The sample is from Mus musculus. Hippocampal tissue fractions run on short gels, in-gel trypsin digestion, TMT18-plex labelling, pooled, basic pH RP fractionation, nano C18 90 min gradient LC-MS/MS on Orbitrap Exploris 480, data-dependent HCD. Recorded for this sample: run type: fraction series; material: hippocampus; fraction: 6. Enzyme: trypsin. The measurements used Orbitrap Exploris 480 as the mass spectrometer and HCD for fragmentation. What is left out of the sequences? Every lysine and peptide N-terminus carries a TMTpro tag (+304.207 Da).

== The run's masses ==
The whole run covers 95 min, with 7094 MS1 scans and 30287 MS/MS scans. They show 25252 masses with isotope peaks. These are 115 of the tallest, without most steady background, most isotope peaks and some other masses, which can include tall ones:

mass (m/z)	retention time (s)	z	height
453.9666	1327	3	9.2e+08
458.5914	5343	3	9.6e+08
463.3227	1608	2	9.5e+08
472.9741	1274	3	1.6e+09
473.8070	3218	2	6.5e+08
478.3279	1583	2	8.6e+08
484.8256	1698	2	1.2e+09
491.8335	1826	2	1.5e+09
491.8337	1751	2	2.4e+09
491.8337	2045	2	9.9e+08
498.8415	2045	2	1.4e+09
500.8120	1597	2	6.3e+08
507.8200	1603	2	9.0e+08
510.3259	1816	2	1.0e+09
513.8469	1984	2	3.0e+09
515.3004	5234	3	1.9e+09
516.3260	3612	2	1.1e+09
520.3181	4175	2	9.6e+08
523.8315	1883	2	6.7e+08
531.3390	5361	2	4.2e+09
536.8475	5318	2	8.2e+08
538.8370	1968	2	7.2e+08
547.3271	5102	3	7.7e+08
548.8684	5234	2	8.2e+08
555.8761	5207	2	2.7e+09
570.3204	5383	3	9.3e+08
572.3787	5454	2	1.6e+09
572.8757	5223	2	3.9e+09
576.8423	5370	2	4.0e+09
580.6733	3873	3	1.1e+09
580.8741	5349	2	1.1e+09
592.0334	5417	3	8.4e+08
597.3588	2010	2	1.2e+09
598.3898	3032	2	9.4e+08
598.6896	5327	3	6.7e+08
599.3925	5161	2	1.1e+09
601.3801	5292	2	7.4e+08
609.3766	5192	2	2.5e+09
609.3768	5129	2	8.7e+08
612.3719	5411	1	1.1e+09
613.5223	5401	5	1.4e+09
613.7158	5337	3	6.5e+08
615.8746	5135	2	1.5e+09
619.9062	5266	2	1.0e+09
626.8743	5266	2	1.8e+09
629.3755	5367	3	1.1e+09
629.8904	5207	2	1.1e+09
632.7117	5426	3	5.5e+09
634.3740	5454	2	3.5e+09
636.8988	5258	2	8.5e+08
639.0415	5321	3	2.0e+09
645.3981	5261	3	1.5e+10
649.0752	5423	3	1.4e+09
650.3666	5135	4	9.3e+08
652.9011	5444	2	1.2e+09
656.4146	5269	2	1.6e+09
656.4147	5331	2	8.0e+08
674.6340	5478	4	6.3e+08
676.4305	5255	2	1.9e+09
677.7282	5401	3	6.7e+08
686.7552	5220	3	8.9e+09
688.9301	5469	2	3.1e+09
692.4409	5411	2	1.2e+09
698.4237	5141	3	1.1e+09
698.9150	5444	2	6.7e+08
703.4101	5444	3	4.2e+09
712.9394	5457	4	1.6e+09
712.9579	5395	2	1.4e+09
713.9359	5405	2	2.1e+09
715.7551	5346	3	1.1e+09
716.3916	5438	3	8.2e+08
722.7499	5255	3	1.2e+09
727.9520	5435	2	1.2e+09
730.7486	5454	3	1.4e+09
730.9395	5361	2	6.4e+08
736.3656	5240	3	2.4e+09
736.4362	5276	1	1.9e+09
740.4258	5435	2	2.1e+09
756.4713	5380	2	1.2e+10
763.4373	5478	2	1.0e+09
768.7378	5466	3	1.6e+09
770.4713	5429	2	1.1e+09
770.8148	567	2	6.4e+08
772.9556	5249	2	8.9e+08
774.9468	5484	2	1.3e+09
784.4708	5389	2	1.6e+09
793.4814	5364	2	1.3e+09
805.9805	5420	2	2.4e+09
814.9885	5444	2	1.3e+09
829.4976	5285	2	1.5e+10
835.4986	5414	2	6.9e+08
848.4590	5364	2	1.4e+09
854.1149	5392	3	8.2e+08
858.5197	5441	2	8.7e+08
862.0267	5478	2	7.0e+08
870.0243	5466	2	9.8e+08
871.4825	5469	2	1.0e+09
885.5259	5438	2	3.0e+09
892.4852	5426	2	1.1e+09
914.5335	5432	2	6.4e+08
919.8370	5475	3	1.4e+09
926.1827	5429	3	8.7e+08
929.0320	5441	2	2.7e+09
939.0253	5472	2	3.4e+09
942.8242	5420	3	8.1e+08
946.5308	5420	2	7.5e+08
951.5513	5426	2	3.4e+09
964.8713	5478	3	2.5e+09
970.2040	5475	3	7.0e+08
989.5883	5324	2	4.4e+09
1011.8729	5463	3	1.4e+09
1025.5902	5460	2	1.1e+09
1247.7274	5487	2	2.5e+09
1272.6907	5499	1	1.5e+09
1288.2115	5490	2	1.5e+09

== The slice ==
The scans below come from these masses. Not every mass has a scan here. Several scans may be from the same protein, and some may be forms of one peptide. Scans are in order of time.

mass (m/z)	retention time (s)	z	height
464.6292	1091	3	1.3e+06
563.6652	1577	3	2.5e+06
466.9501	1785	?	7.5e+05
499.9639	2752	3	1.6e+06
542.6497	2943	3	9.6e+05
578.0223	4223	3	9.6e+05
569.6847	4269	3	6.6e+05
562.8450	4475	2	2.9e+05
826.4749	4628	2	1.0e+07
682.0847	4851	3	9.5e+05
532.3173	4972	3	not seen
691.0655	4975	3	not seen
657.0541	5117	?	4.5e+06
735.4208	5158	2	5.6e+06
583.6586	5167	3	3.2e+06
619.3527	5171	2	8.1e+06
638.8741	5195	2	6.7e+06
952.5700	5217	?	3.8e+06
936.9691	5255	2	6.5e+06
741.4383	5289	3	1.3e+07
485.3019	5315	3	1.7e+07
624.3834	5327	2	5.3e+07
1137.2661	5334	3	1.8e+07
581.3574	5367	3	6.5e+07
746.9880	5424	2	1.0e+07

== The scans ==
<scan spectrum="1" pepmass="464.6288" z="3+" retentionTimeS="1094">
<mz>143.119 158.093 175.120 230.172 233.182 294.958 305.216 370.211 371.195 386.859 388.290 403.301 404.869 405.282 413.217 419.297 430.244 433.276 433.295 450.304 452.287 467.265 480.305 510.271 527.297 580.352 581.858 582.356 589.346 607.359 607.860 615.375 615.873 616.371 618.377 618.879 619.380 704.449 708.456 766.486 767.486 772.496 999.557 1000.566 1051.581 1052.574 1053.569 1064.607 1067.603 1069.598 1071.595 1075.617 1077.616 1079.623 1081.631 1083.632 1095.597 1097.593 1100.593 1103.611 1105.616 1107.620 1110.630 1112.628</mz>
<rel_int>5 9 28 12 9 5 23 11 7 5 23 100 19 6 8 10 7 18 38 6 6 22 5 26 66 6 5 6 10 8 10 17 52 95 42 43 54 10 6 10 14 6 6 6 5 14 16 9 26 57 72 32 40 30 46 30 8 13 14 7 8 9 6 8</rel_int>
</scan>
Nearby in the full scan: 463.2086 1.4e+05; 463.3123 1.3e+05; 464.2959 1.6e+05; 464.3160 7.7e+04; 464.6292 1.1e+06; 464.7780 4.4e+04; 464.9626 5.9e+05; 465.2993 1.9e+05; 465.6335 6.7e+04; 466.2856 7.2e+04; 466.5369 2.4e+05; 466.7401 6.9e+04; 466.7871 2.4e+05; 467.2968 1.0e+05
Suggested sequence: QKPPTGR (confidence 95%)
From: Rho GTPase-activating protein 23 (Arhgap23, Q69ZH9)
Explained peaks:
ion	m/z
y1-NH3	158.093
y1	175.120
whole tag	305.216
a1	405.282
y4-NH3	413.217
y4	430.244
b1	433.276
b2 2+	433.295
y6 2+	480.305
y5-NH3	510.271
y5	527.297

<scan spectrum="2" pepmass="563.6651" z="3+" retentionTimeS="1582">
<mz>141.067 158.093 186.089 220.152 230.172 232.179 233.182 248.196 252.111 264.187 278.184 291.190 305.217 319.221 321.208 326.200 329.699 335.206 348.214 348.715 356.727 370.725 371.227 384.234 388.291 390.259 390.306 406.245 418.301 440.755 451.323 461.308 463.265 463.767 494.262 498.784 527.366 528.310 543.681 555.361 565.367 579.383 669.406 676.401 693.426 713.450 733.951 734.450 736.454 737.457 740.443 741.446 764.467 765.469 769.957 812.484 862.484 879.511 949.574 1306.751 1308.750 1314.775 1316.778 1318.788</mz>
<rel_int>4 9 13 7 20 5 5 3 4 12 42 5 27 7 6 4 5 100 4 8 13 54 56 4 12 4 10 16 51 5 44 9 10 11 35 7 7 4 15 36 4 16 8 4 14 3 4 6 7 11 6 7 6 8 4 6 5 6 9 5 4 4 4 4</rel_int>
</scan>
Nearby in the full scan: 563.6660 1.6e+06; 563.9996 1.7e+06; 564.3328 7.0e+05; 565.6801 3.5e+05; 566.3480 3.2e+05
Suggested sequence: LHNAANANQK (confidence 99%)
From: CCR4-NOT transcription complex subunit 3 (Cnot3, Q8K0V4)
Explained peaks:
ion	m/z
internal NA-CO	158.093
internal NA	186.089
internal HN	252.111
b2 2+	278.184
whole tag	305.217
b3-H2O 2+	326.200
b3 2+	335.206
b4 2+	370.725
a1	390.306
b5 2+	406.245
b1	418.301
y1	451.323
b6 2+	463.265
b6 2+ isotope	463.767
b7 2+	498.784
a2	527.366
b2	555.361
y2	579.383
b3	669.406
y3-NH3	676.401
y3	693.426
b4	740.443
y4	764.467

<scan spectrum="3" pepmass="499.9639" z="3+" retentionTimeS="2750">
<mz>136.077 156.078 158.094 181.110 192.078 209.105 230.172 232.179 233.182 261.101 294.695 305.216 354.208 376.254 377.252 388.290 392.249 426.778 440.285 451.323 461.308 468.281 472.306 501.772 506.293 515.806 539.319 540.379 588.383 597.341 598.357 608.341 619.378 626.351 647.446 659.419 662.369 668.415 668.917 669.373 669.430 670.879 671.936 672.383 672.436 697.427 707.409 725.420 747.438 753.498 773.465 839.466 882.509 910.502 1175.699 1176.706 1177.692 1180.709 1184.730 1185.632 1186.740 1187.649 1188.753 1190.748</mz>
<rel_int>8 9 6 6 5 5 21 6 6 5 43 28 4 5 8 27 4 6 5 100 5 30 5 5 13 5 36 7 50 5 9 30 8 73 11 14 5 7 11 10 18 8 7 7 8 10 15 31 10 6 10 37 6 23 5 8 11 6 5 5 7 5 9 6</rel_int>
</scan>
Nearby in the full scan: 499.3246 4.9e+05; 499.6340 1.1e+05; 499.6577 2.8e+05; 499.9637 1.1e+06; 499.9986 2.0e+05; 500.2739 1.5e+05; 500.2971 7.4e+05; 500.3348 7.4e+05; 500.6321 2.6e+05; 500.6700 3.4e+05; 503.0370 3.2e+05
Suggested sequence: YASVNAHK (confidence 99%)
From: Tau-tubulin kinase 1 (Ttbk1, Q6PCN3)
Explained peaks:
ion	m/z
immonium Y	136.077
internal AH-CO	181.110
internal AH	209.105
y2 2+	294.695
whole tag	305.216
a1	440.285
y1	451.323
b1	468.281
y7 2+	515.806
b2	539.319
y2	588.383
a3	598.357
b3-H2O	608.341
b3	626.351
y3	659.419
a4	697.427
b4-H2O	707.409
b4	725.420
y4	773.465
b5	839.466
a6	882.509
b6	910.502

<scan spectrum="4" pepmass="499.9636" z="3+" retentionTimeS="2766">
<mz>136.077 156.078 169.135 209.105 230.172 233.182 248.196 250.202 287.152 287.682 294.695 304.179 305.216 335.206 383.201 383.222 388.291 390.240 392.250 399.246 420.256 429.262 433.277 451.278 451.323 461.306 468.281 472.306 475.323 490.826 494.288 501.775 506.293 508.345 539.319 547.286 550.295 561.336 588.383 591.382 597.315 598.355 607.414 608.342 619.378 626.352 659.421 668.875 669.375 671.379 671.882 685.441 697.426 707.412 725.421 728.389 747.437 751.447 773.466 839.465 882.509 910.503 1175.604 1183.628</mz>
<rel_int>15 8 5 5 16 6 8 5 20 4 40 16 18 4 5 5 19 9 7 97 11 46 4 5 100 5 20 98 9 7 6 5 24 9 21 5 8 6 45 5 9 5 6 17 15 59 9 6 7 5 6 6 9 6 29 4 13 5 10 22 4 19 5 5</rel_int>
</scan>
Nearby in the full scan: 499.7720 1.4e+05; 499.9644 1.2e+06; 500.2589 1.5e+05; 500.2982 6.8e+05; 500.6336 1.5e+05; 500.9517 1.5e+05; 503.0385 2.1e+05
Same precursor as scan 3 and at about the same time. The peaks in common include scan 3's b4, b5, b6, y1, y2, y2 2+, y3 and y4.
Suggested sequence: YASVNAHK (confidence 99%)
From: Tau-tubulin kinase 1 (Ttbk1, Q6PCN3)
Explained peaks:
ion	m/z
immonium Y	136.077
internal AH	209.105
y2 2+	294.695
whole tag	305.216
y1	451.323
b1	468.281
prec-NH3 3+	494.288
b2	539.319
y2	588.383
a3	598.355
b3-H2O	608.342
b3	626.352
y3	659.421
a4	697.426
b4-H2O	707.412
b4	725.421
y4	773.466
b5	839.465
a6	882.509
b6	910.503

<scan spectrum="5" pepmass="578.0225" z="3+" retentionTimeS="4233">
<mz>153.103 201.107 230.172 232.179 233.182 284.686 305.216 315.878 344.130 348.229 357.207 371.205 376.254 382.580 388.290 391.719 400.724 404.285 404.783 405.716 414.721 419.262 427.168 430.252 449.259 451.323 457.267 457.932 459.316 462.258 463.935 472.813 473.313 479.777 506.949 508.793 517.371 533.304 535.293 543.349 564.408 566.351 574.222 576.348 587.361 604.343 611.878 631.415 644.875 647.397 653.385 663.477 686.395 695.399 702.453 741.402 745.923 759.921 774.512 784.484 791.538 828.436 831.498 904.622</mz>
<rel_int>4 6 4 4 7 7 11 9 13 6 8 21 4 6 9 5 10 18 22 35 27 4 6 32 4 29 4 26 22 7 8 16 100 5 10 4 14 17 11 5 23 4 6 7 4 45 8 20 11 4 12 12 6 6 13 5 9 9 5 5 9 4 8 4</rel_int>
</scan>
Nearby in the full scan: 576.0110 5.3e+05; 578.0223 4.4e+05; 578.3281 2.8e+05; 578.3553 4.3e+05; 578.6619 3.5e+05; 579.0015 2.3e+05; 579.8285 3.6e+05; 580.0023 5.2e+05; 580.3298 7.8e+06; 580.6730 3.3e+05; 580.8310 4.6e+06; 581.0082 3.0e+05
Suggested sequence: NNAHSIQVLK (confidence 99%)
From: Guanine nucleotide-binding protein-like 3 (Gnl3, Q8CI11)
Explained peaks:
ion	m/z
whole tag	305.216
b4 2+	371.205
b5-H2O 2+	405.716
b5 2+	414.721
b1	419.262
y1	451.323
b6-H2O 2+	462.258
b2	533.304
b7 2+	535.293
y2	564.408
a3	576.348
b3	604.343
y3	663.477
b4	741.402
y4-NH3	774.512
y4	791.538
b5	828.436
y5	904.622

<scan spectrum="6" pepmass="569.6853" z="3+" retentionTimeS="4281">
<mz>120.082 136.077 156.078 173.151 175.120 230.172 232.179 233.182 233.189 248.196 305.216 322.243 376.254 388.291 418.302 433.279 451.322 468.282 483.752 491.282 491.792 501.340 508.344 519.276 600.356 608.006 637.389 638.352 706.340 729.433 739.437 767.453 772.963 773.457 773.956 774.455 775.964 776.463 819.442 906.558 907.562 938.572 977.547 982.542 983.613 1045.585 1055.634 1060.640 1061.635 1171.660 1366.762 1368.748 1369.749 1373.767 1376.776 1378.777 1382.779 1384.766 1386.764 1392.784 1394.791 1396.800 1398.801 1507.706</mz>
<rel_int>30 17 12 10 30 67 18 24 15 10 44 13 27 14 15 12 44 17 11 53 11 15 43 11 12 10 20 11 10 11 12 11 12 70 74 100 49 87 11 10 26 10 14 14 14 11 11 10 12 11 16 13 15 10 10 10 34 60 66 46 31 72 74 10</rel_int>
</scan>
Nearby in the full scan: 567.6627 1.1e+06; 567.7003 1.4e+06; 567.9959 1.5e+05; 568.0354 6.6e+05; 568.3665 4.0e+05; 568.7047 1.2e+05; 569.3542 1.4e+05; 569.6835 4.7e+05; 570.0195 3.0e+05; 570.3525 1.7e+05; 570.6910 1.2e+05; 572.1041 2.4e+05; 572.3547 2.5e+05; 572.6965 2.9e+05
Suggested sequence: ADFKEGK (confidence 90%)
From: Cullin-4A (Cul4a, Q3TCH7)
Explained peaks:
ion	m/z
immonium F	120.082
whole tag	305.216
b1	376.254
y1	451.322
b2	491.282
y2	508.344
b5 2+	600.356
y3	637.389
b3	638.352

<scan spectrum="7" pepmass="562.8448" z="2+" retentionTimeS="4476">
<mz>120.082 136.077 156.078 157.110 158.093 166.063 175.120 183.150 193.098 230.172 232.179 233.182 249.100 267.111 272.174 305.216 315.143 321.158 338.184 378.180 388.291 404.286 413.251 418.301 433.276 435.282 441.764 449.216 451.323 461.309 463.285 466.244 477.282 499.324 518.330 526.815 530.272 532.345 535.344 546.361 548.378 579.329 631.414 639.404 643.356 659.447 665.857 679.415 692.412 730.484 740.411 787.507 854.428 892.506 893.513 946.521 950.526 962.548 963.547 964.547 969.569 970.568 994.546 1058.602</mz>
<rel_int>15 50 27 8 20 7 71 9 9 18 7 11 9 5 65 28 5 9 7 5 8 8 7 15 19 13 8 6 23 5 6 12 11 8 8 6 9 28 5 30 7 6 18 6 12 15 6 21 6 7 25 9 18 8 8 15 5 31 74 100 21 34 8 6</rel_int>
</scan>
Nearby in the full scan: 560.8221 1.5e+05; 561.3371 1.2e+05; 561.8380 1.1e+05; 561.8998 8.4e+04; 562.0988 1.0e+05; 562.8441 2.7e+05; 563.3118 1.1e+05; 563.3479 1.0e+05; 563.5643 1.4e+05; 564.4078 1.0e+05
Suggested sequence: QLIAGYR (confidence 99%)
From: Nucleolar protein 4-like (Nol4l, Q6DIB4)
Explained peaks:
ion	m/z
immonium Y	136.077
y1-H2O	157.110
y1-NH3	158.093
y1	175.120
whole tag	305.216
y2-NH3	321.158
y2	338.184
y3-NH3	378.180
b1	433.276
y4-NH3	449.216
y4	466.244
b2	546.361
y5	579.329
b3	659.447
y6	692.412
b4	730.484
b5	787.507

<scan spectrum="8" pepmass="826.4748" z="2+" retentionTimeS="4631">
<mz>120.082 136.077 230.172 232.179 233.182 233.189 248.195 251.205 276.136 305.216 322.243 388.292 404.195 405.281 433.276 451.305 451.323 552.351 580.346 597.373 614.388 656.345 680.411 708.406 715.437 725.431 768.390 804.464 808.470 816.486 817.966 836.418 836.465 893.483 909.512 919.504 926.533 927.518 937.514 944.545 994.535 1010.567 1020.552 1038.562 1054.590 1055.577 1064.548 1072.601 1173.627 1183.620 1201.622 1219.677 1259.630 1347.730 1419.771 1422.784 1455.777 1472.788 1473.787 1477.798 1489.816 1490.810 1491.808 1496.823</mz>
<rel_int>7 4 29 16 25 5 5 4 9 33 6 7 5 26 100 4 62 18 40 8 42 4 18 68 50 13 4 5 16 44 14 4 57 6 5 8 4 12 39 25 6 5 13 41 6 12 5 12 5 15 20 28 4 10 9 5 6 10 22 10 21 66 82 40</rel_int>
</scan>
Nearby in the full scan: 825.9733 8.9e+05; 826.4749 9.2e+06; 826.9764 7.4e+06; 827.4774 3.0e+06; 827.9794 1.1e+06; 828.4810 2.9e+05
Suggested sequence: QFQQTTYK (confidence 99%)
From: Ras-specific guanine nucleotide-releasing factor 1 (Rasgrf1, P27671)
Explained peaks:
ion	m/z
immonium F	120.082
immonium Y	136.077
internal FQ	276.136
whole tag	305.216
internal FQQ	404.195
a1	405.281
b1	433.276
y1	451.323
a2	552.351
b2	580.346
y2	614.388
a3	680.411
b3	708.406
y3	715.437
a4	808.470
y4	816.486
prec-NH3 2+	817.966
b4	836.465
a5	909.512
b5-H2O	919.504
y5-H2O	926.533
y5-NH3	927.518
b5	937.514
y5	944.545
a6	1010.567
b6-H2O	1020.552
b6	1038.562
y6-H2O	1054.590
y6-NH3	1055.577
y6	1072.601
a7	1173.627
b7-H2O	1183.620
b7	1201.622
y7	1219.677

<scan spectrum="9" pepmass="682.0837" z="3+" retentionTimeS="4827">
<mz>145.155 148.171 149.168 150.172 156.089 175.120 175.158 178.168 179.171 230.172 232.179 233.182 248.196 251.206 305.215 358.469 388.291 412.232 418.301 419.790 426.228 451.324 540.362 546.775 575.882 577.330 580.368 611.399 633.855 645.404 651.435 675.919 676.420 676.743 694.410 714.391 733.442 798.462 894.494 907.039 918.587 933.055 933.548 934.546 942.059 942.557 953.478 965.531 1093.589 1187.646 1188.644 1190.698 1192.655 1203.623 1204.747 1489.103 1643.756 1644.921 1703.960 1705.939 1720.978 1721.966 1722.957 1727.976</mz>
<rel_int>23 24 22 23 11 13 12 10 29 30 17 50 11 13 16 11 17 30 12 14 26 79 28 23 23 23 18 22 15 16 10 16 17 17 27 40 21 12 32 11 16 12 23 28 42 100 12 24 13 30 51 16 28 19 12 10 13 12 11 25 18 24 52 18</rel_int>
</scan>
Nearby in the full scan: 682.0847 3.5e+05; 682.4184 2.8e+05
Suggested sequence: TKLQAAENEK (confidence 99%)
From: Neurabin-1 (Ppp1r9a, H3BJD6)
Explained peaks:
ion	m/z
whole tag	305.215
y4 2+	412.232
b2 2+	419.790
y1	451.324
b4 2+	540.362
b5 2+	575.882
y2	580.368
b6 2+	611.399
b7 2+	675.919
b7 2+ isotope	676.420
y3	694.410
y5	894.494
y6	965.531
y7	1093.589

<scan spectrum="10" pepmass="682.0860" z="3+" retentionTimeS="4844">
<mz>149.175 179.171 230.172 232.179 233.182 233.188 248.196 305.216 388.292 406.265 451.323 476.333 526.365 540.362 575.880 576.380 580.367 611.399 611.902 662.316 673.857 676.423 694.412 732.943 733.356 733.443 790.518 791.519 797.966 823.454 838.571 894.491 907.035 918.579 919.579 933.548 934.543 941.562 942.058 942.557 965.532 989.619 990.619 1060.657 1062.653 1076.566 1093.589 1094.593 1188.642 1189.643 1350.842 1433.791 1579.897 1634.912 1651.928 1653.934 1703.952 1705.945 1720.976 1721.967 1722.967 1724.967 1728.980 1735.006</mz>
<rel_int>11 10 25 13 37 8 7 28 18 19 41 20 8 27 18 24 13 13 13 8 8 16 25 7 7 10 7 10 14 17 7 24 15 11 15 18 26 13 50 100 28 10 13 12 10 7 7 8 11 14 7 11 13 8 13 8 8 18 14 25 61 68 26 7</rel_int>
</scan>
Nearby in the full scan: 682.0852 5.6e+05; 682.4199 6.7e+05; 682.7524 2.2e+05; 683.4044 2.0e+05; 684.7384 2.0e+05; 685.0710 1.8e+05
Same precursor as scan 9 and at about the same time. Recurring here: scan 9's b5 2+, b6 2+, y1, y2, y3, y5, y6 and y7.
Suggested sequence: TKLQAAENEK (confidence 99%)
From: Neurabin-1 (Ppp1r9a, H3BJD6)
Explained peaks:
ion	m/z
whole tag	305.216
b1	406.265
y1	451.323
b3 2+	476.333
b4 2+	540.362
b5 2+	575.880
b5 2+ isotope	576.380
y2	580.367
b6 2+	611.399
b6 2+ isotope	611.902
y3	694.412
b8 2+	732.943
b8 2+ isotope	733.443
y4	823.454
b2	838.571
y5	894.491
y6	965.532
y7-NH3	1076.566
y7	1093.589
y7 isotope	1094.593
y8-NH3	1189.643
b7	1350.842

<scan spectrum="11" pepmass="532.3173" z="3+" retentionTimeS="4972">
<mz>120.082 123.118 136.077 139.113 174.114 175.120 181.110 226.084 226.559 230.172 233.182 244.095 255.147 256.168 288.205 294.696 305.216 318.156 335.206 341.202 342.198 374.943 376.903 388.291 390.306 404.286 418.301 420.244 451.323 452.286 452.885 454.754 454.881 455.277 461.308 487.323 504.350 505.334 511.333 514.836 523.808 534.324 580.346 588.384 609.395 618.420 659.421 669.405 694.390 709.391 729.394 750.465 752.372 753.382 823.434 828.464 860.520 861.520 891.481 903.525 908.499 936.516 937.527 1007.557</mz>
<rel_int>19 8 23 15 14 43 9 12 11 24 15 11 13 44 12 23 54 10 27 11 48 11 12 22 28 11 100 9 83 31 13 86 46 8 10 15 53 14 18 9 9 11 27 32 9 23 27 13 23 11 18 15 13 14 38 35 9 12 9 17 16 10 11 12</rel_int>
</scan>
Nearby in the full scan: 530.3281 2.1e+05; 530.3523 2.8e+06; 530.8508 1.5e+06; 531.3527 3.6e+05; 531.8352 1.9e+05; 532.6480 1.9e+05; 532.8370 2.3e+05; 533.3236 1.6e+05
Suggested sequence: FQNELAHK (confidence 99%)
From: Uveal autoantigen with coiled-coil domains and ankyrin repeats (Uaca, Q8CGB3)
Explained peaks:
ion	m/z
immonium F	120.082
y2 2+	294.696
whole tag	305.216
y1	451.323
b1	452.286
b2	580.346
y2	588.384
y3	659.421
b3	694.390
b4	823.434
b5	936.516
b5 isotope	937.527
b6	1007.557

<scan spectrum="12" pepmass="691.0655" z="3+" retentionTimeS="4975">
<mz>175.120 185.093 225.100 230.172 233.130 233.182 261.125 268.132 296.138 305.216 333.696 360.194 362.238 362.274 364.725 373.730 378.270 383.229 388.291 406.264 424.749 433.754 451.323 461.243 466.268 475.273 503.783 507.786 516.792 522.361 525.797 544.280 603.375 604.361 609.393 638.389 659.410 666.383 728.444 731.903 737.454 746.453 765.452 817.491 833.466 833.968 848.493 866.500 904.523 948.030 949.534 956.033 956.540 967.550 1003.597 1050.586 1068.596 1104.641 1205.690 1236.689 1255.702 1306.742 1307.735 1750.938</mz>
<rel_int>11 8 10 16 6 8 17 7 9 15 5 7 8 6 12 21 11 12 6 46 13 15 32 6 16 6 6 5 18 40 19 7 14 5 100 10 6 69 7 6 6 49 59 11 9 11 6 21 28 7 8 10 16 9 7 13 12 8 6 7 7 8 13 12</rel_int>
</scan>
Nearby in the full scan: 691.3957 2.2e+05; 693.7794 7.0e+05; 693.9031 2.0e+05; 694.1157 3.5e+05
Suggested sequence: TPYVTTTVSAHSAK (confidence 99%)
From: Gamma-tubulin complex component 2 (Tubgcp2, Q921G8)
Explained peaks:
ion	m/z
internal HS	225.100
internal PY-CO	233.130
internal PY	261.125
internal SAH	296.138
whole tag	305.216
internal PYV	360.194
y4-H2O 2+	364.725
y4 2+	373.730
a1	378.270
b1	406.264
y1	451.323
internal PYVT	461.243
y2	522.361
y3	609.393
a3	638.389
b3	666.383
y4-H2O	728.444
b11 2+	731.903
a4	737.454
y4	746.453
b4	765.452
y5	817.491
y13 2+	833.466
y13 2+ isotope	833.968
b5-H2O	848.493
b5	866.500
y6	904.523
b6-H2O	949.534
b6	967.550
y7	1003.597
b7-H2O	1050.586
b7	1068.596
y8	1104.641
y9	1205.690
b9-H2O	1236.689
y10	1306.742
b10-H2O	1307.735

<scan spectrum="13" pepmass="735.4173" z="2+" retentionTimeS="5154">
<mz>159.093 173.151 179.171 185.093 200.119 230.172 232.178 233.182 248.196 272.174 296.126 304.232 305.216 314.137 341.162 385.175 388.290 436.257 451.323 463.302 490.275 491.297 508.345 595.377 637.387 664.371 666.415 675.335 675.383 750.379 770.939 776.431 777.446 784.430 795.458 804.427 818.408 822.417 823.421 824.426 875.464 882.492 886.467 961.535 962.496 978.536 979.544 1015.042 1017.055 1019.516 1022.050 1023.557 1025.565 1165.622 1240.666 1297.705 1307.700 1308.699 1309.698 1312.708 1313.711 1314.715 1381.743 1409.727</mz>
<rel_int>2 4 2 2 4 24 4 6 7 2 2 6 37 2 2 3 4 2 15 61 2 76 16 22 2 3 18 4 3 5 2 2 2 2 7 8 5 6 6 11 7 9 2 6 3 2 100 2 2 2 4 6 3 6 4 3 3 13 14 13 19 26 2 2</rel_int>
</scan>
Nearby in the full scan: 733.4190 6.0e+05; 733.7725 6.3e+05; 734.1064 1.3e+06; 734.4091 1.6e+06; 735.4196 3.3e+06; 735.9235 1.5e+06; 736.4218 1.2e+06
Suggested sequence: WPSEASGK (confidence 90%)
From: Transport and Golgi organization protein 1 homolog (Mia3, Q8BI84)
Explained peaks:
ion	m/z
immonium W	159.093
internal PS	185.093
internal PSE-H2O	296.126
whole tag	305.216
internal PSE	314.137
internal PSEA	385.175
y1	451.323
a1	463.302
y7 2+	490.275
b1	491.297
y2	508.345
y3	595.377
y4	666.415
b3	675.383
a4	776.431
y5-H2O	777.446
y5	795.458
b4	804.427
b5	875.464
y6	882.492
y7-H2O	961.535
b6	962.496
y7	979.544
b7	1019.516

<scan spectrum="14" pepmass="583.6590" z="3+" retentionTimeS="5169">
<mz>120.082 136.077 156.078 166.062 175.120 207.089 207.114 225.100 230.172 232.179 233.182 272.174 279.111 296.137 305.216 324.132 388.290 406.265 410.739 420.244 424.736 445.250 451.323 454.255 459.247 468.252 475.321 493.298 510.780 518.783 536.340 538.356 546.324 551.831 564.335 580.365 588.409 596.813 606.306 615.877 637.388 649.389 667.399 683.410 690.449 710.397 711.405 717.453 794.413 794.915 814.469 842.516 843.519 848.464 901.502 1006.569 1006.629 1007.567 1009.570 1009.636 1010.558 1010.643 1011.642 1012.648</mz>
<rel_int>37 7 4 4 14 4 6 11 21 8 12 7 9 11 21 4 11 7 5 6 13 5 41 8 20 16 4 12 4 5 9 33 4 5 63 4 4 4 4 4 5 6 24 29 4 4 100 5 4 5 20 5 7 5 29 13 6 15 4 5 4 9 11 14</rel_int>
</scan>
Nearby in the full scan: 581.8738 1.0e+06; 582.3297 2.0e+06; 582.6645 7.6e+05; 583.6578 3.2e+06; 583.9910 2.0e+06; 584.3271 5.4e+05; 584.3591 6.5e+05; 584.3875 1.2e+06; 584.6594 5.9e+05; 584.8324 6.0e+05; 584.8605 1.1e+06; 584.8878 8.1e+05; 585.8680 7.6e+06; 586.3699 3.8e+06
Suggested sequence: TSAFHSFESK (confidence 99%)
From: Isoform 7 of Transient receptor potential cation channel subfamily M member 3 (Trpm3, J9SQF3-7) (or a close relative)
Explained peaks:
ion	m/z
immonium F	120.082
internal HS-H2O	207.089
internal HS	225.100
whole tag	305.216
b1	406.265
b5 2+	424.736
y1	451.323
b6-H2O 2+	459.247
b6 2+	468.252
b2	493.298
y6-H2O 2+	510.780
a3	536.340
y2	538.356
b3-H2O	546.324
b3	564.335
b8 2+	606.306
y3-H2O	649.389
y3	667.399
a4	683.410
b4	711.405
y4	814.469
b5	848.464
y5	901.502

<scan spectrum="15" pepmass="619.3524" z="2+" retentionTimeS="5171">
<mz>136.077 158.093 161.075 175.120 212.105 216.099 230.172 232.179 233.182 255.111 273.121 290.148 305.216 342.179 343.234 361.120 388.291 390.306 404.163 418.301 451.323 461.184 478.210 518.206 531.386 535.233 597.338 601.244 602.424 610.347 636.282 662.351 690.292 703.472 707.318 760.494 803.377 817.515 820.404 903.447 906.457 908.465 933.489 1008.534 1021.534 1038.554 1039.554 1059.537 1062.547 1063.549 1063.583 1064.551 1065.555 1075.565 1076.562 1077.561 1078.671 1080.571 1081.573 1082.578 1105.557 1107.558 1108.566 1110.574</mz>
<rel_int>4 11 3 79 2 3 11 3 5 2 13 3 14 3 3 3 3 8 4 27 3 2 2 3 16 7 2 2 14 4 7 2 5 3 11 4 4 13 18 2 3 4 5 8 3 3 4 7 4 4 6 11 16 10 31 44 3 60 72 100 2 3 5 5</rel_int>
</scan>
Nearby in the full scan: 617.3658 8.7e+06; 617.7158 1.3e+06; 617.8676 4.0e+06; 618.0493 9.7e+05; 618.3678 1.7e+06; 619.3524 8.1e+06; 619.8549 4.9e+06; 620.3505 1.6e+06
Suggested sequence: LLATGGMDR (confidence 99%)
From: Autophagy-related protein 16-1 (Atg16l1, Q8C0J2)
Explained peaks:
ion	m/z
y1-NH3	158.093
y1	175.120
internal TGG	216.099
y2-NH3	273.121
y2	290.148
whole tag	305.216
internal GGMD	361.120
a1	390.306
y3-NH3	404.163
b1	418.301
y4-NH3	461.184
y4	478.210
y5-NH3	518.206
b2	531.386
y5	535.233
b3	602.424
prec-H2O 2+	610.347
y6	636.282
y7-NH3	690.292
b4	703.472
y7	707.318
b5	760.494
y8-NH3	803.377
b6	817.515
y8	820.404
b8	1063.583

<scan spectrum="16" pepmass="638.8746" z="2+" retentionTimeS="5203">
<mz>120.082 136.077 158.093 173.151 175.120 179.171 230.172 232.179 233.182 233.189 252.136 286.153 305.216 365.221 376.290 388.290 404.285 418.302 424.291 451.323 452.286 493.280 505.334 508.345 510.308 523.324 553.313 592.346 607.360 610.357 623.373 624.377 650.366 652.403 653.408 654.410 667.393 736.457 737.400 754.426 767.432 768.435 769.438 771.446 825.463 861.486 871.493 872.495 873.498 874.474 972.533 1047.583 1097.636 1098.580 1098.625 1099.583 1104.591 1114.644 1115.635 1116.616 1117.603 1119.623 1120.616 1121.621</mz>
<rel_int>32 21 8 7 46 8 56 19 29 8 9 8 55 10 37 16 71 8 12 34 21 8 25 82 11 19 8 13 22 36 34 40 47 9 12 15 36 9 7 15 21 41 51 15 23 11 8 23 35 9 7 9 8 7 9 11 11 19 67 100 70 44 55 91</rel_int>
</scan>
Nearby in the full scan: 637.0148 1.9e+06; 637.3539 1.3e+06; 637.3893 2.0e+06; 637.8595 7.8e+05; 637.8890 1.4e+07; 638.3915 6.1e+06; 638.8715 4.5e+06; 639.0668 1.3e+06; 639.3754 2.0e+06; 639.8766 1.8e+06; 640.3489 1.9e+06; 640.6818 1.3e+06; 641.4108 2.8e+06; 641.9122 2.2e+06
Suggested sequence: FASPPGLQR (confidence 99%)
From: Erythrocyte membrane protein band 4.1 like 1 (Epb41l1, E9PV14)
Explained peaks:
ion	m/z
immonium F	120.082
y1-NH3	158.093
y1	175.120
internal PPG	252.136
y2-NH3	286.153
whole tag	305.216
internal PPGL	365.221
a1	424.291
b1	452.286
internal PPGLQ	493.280
b2	523.324
y5-NH3	553.313
b3-H2O	592.346
b3	610.357
y6-NH3	650.366
y6	667.393
y7-NH3	737.400
y7	754.426
y8	825.463
b6	861.486

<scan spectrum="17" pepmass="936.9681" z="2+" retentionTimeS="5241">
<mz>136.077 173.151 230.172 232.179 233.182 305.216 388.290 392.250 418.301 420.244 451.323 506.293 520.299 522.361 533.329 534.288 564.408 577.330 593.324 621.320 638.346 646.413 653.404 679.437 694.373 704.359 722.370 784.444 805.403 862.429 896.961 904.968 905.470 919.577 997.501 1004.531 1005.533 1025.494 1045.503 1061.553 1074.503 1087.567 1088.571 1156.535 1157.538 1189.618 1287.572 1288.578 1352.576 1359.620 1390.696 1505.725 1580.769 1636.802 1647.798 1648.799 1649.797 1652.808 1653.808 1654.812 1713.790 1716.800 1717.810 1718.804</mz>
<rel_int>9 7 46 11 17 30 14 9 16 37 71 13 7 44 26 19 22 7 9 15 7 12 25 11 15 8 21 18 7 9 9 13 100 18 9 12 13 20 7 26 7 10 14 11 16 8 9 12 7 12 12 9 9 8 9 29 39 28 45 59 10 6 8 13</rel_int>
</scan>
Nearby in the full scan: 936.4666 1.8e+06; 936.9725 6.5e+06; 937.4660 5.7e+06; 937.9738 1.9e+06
Suggested sequence: DNSTM(+15.99)GYMMAK (confidence 99%)
From: Heat shock protein HSP 90-beta (Hsp90ab1, P11499)
Explained peaks:
ion	m/z
immonium Y	136.077
whole tag	305.216
a1	392.250
b1	420.244
y1	451.323
a2	506.293
y2	522.361
b2	534.288
a3	593.324
b3	621.320
y3	653.404
a4	694.373
b4-H2O	704.359
b4	722.370
y4	784.444
b5-CH4SO	805.403
b6-CH4SO	862.429
prec-CH4SO 2+	904.968
y6	1004.531
y6 isotope	1005.533
b7-CH4SO	1025.494
y7-CH4SO	1087.567
b8-CH4SO	1156.535
b9-CH4SO	1287.572
b9-CH4SO isotope	1288.578

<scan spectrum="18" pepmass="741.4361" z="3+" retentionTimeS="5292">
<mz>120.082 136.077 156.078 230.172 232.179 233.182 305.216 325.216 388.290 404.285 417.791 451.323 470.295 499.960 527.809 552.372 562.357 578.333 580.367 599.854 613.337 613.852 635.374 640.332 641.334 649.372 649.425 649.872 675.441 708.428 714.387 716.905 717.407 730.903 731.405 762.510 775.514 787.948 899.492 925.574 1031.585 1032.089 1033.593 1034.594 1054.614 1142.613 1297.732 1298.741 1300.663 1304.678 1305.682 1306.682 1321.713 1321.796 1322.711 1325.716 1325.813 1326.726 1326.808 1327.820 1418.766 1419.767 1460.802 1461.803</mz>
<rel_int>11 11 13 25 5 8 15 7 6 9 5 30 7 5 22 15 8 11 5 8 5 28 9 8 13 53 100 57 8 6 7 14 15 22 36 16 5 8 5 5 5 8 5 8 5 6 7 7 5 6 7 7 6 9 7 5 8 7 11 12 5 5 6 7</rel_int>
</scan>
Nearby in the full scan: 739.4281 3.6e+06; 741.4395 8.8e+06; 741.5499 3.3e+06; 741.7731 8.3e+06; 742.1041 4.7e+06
Suggested sequence: SKDDTAAYLPTK (confidence 99%)
From: HEAT repeat-containing protein 5B (Heatr5b, Q8C547)
Explained peaks:
ion	m/z
immonium Y	136.077
whole tag	305.216
y3 2+	325.216
y1	451.323
b3 2+	470.295
b4 2+	527.809
y2	552.372
b5 2+	578.333
b6 2+	613.852
b7 2+	649.372
y3	649.425
b7 2+ isotope	649.872
b8 2+	730.903
b8 2+ isotope	731.405
y4	762.510
y5	925.574
b4	1054.614
b7	1297.732
b7 isotope	1298.741
b8	1460.802
b8 isotope	1461.803

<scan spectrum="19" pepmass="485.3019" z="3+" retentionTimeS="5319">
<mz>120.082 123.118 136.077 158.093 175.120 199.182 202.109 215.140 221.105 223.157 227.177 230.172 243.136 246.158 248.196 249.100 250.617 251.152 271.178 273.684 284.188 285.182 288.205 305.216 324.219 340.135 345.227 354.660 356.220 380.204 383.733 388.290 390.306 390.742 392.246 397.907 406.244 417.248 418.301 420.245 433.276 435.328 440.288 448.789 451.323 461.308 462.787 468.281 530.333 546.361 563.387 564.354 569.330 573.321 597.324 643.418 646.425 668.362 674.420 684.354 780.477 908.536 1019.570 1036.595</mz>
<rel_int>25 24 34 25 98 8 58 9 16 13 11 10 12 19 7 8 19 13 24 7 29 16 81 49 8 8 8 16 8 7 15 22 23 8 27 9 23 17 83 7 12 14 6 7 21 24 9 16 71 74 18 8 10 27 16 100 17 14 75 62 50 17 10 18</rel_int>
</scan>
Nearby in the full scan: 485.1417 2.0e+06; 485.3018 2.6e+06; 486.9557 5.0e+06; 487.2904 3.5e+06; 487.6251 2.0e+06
Suggested sequence: LQQHLLEIR (confidence 99%)
From: Coiled-coil domain-containing protein 85C (Ccdc85c, E9Q6B2)
Explained peaks:
ion	m/z
y1-NH3	158.093
y1	175.120
internal LL-CO	199.182
internal LE-CO	215.140
internal HL-CO	223.157
internal LL	227.177
internal LE	243.136
internal HL	251.152
y2-NH3	271.178
y2	288.205
whole tag	305.216
internal LLE	356.220
a1	390.306
y6 2+	390.742
b4 2+	406.244
y3	417.248
b1	418.301
b5 2+	462.787
y4	530.333
b2	546.361
y5	643.418
a3	646.425
b3	674.420
y6	780.477
y7	908.536
y8-NH3	1019.570
y8	1036.595

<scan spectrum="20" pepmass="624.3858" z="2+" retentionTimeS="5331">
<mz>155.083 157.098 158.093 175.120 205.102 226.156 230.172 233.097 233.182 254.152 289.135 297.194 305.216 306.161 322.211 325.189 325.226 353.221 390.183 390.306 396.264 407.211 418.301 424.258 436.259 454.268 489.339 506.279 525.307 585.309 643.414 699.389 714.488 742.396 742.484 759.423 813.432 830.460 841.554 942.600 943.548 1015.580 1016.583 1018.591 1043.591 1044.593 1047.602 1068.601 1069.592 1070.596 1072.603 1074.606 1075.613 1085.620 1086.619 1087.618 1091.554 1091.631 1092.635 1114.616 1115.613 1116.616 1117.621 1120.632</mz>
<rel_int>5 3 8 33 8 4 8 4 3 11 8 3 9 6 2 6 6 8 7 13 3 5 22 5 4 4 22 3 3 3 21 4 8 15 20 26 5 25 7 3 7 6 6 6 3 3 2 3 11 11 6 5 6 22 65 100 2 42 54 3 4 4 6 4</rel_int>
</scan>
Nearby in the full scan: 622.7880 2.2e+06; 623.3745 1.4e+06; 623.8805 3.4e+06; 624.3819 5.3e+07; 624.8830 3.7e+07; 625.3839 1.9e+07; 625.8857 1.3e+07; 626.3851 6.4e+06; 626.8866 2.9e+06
Suggested sequence: IAPGVVTMR (confidence 90%)
From: Deubiquitinating protein VCPIP1 (Vcpip1, Q8CDG3)
Explained peaks:
ion	m/z
y1-NH3	158.093
y1	175.120
internal PGV	254.152
y2-NH3	289.135
whole tag	305.216
y2	306.161
internal APGV	325.189
internal PGVV	353.221
y3-NH3	390.183
a1	390.306
y3	407.211
b1	418.301
internal PGVVT	454.268
b2	489.339
y4	506.279
internal PGVVTM	585.309
b4	643.414
a5	714.488
y7-NH3	742.396
b5	742.484
y7	759.423
y8-NH3	813.432
y8	830.460
b6	841.554
b7	942.600

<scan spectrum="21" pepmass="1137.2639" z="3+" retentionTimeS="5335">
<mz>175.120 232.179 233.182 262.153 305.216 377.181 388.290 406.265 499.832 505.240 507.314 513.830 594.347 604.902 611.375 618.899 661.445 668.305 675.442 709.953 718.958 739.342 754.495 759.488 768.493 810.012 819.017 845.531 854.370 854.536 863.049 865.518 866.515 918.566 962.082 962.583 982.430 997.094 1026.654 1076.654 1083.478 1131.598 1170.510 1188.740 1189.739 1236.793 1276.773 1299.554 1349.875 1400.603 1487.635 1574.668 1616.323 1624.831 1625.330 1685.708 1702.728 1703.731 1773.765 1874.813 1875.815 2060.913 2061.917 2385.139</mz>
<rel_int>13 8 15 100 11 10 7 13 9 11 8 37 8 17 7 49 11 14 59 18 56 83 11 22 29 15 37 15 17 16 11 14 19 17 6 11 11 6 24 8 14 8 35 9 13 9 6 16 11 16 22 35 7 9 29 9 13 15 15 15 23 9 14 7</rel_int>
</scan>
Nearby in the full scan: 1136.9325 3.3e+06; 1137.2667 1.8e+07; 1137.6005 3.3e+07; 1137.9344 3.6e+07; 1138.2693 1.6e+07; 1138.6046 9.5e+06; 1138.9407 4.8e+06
Suggested sequence: TTSKPLISVTAQSSTESTQDAYQDSR (confidence 99%)
From: Disks large-associated protein 2 (Dlgap2, Q8BJ42)
Explained peaks:
ion	m/z
y1	175.120
y2	262.153
whole tag	305.216
y3	377.181
b1	406.265
y4	505.240
b2	507.314
b4 2+	513.830
b3	594.347
b6 2+	618.899
y5	668.305
b7 2+	675.442
b8-H2O 2+	709.953
b8 2+	718.958
y6	739.342
b9-H2O 2+	759.488
b9 2+	768.493
b10-H2O 2+	810.012
b10 2+	819.017
b11-H2O 2+	845.531
y7	854.370
b11 2+	854.536
b12 2+	918.566
b13 2+	962.082
b13 2+ isotope	962.583
y8	982.430
b4	1026.654
y9	1083.478
prec-NH3 3+	1131.598
y10	1170.510
b6	1236.793
y11	1299.554
b7	1349.875
y12	1400.603
y13	1487.635
y14	1574.668
y15-NH3	1685.708
y15	1702.728
y15 isotope	1703.731
y16	1773.765
y17	1874.813
y17 isotope	1875.815
y19	2060.913
y19 isotope	2061.917

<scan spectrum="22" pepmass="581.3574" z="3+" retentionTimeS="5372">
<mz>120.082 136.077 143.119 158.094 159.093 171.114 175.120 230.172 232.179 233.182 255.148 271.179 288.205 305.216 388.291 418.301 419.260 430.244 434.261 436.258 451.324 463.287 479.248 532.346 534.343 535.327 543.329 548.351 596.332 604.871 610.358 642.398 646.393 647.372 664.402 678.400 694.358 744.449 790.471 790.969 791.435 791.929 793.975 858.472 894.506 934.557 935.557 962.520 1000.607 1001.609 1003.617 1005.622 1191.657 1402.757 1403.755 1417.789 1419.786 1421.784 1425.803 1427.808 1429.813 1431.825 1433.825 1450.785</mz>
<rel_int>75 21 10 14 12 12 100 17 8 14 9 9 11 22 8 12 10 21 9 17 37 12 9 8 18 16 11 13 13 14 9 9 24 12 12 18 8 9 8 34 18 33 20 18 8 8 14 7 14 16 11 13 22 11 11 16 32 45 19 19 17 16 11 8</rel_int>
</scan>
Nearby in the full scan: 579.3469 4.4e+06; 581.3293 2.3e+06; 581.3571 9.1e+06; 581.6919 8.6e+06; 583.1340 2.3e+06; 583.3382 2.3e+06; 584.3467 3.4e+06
Suggested sequence: NIDKEFVIR (confidence 99%)
From: Ras-specific guanine nucleotide-releasing factor 1 (Rasgrf1, P27671)
Explained peaks:
ion	m/z
immonium F	120.082
y1-NH3	158.094
y1	175.120
y2-NH3	271.179
y2	288.205
whole tag	305.216
b1	419.260
b2	532.346
y4	534.343
y6 2+	548.351
b3	647.372
b6 2+	678.400
internal IDKE	790.471

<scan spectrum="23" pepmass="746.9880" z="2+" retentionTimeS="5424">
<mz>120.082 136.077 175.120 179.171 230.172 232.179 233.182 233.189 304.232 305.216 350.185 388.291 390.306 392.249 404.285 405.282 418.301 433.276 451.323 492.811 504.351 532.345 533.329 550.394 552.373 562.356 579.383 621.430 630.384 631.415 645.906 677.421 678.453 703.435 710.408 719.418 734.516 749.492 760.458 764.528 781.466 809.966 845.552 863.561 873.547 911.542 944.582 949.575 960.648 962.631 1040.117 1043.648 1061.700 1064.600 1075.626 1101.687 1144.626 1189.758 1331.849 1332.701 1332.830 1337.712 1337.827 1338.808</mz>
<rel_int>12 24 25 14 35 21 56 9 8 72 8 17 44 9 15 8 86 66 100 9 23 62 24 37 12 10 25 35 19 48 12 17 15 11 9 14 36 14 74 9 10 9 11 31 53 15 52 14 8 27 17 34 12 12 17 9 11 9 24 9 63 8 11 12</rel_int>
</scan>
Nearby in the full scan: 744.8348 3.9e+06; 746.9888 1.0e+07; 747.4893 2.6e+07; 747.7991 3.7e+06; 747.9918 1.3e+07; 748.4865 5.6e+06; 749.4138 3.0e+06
Suggested sequence: VEPVLVTK (confidence 90%)
From: Kinectin (Ktn1, Q61595)
Explained peaks:
ion	m/z
whole tag	305.216
b1	404.285
y1	451.323
b2	533.329
y2	552.373
b3	630.384
y4	764.528
y6	960.648

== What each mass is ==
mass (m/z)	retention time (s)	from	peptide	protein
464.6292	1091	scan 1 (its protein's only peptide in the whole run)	QKPPTGR	Arhgap23 (rests on one peptide)
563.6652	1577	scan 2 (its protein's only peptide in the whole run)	LHNAANANQK	Cnot3 (rests on one peptide)
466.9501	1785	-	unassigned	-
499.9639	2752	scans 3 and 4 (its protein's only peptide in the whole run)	YASVNAHK	Ttbk1 (rests on one peptide)
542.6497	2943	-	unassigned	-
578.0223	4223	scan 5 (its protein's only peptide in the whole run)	NNAHSIQVLK	Gnl3 (rests on one peptide)
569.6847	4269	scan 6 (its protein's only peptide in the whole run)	ADFKEGK	Cul4a (rests on one peptide)
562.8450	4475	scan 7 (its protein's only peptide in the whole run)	QLIAGYR	Nol4l (rests on one peptide)
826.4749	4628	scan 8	QFQQTTYK	Rasgrf1
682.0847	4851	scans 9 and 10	TKLQAAENEK	Ppp1r9a
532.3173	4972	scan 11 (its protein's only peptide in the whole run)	FQNELAHK	Uaca (rests on one peptide)
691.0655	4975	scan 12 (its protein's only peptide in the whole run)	TPYVTTTVSAHSAK	Tubgcp2 (rests on one peptide)
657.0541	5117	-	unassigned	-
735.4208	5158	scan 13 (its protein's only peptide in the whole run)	WPSEASGK	Mia3 (rests on one peptide)
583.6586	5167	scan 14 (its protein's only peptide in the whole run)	TSAFHSFESK	Trpm3 (or a close relative) (rests on one peptide)
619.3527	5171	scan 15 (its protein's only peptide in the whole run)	LLATGGMDR	Atg16l1 (rests on one peptide)
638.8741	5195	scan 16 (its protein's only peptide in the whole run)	FASPPGLQR	Epb41l1 (rests on one peptide)
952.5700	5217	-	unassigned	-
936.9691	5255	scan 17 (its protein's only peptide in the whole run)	DNSTM(+15.99)GYMMAK	Hsp90ab1 (rests on one peptide)
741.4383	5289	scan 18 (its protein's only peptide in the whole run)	SKDDTAAYLPTK	Heatr5b (rests on one peptide)
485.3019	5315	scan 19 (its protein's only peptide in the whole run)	LQQHLLEIR	Ccdc85c (rests on one peptide)
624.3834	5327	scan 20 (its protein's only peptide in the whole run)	IAPGVVTMR	Vcpip1 (rests on one peptide)
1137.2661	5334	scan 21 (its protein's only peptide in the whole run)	TTSKPLISVTAQSSTESTQDAYQDSR	Dlgap2 (rests on one peptide)
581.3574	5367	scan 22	NIDKEFVIR	Rasgrf1
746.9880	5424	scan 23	VEPVLVTK	Ktn1

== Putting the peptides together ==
- Scans 8 and 22: 2 peptides of Ras-specific guanine nucleotide-releasing factor 1 (Rasgrf1, P27671). These scans cover residues 928-936 and 1219-1226 of its 1262 residues.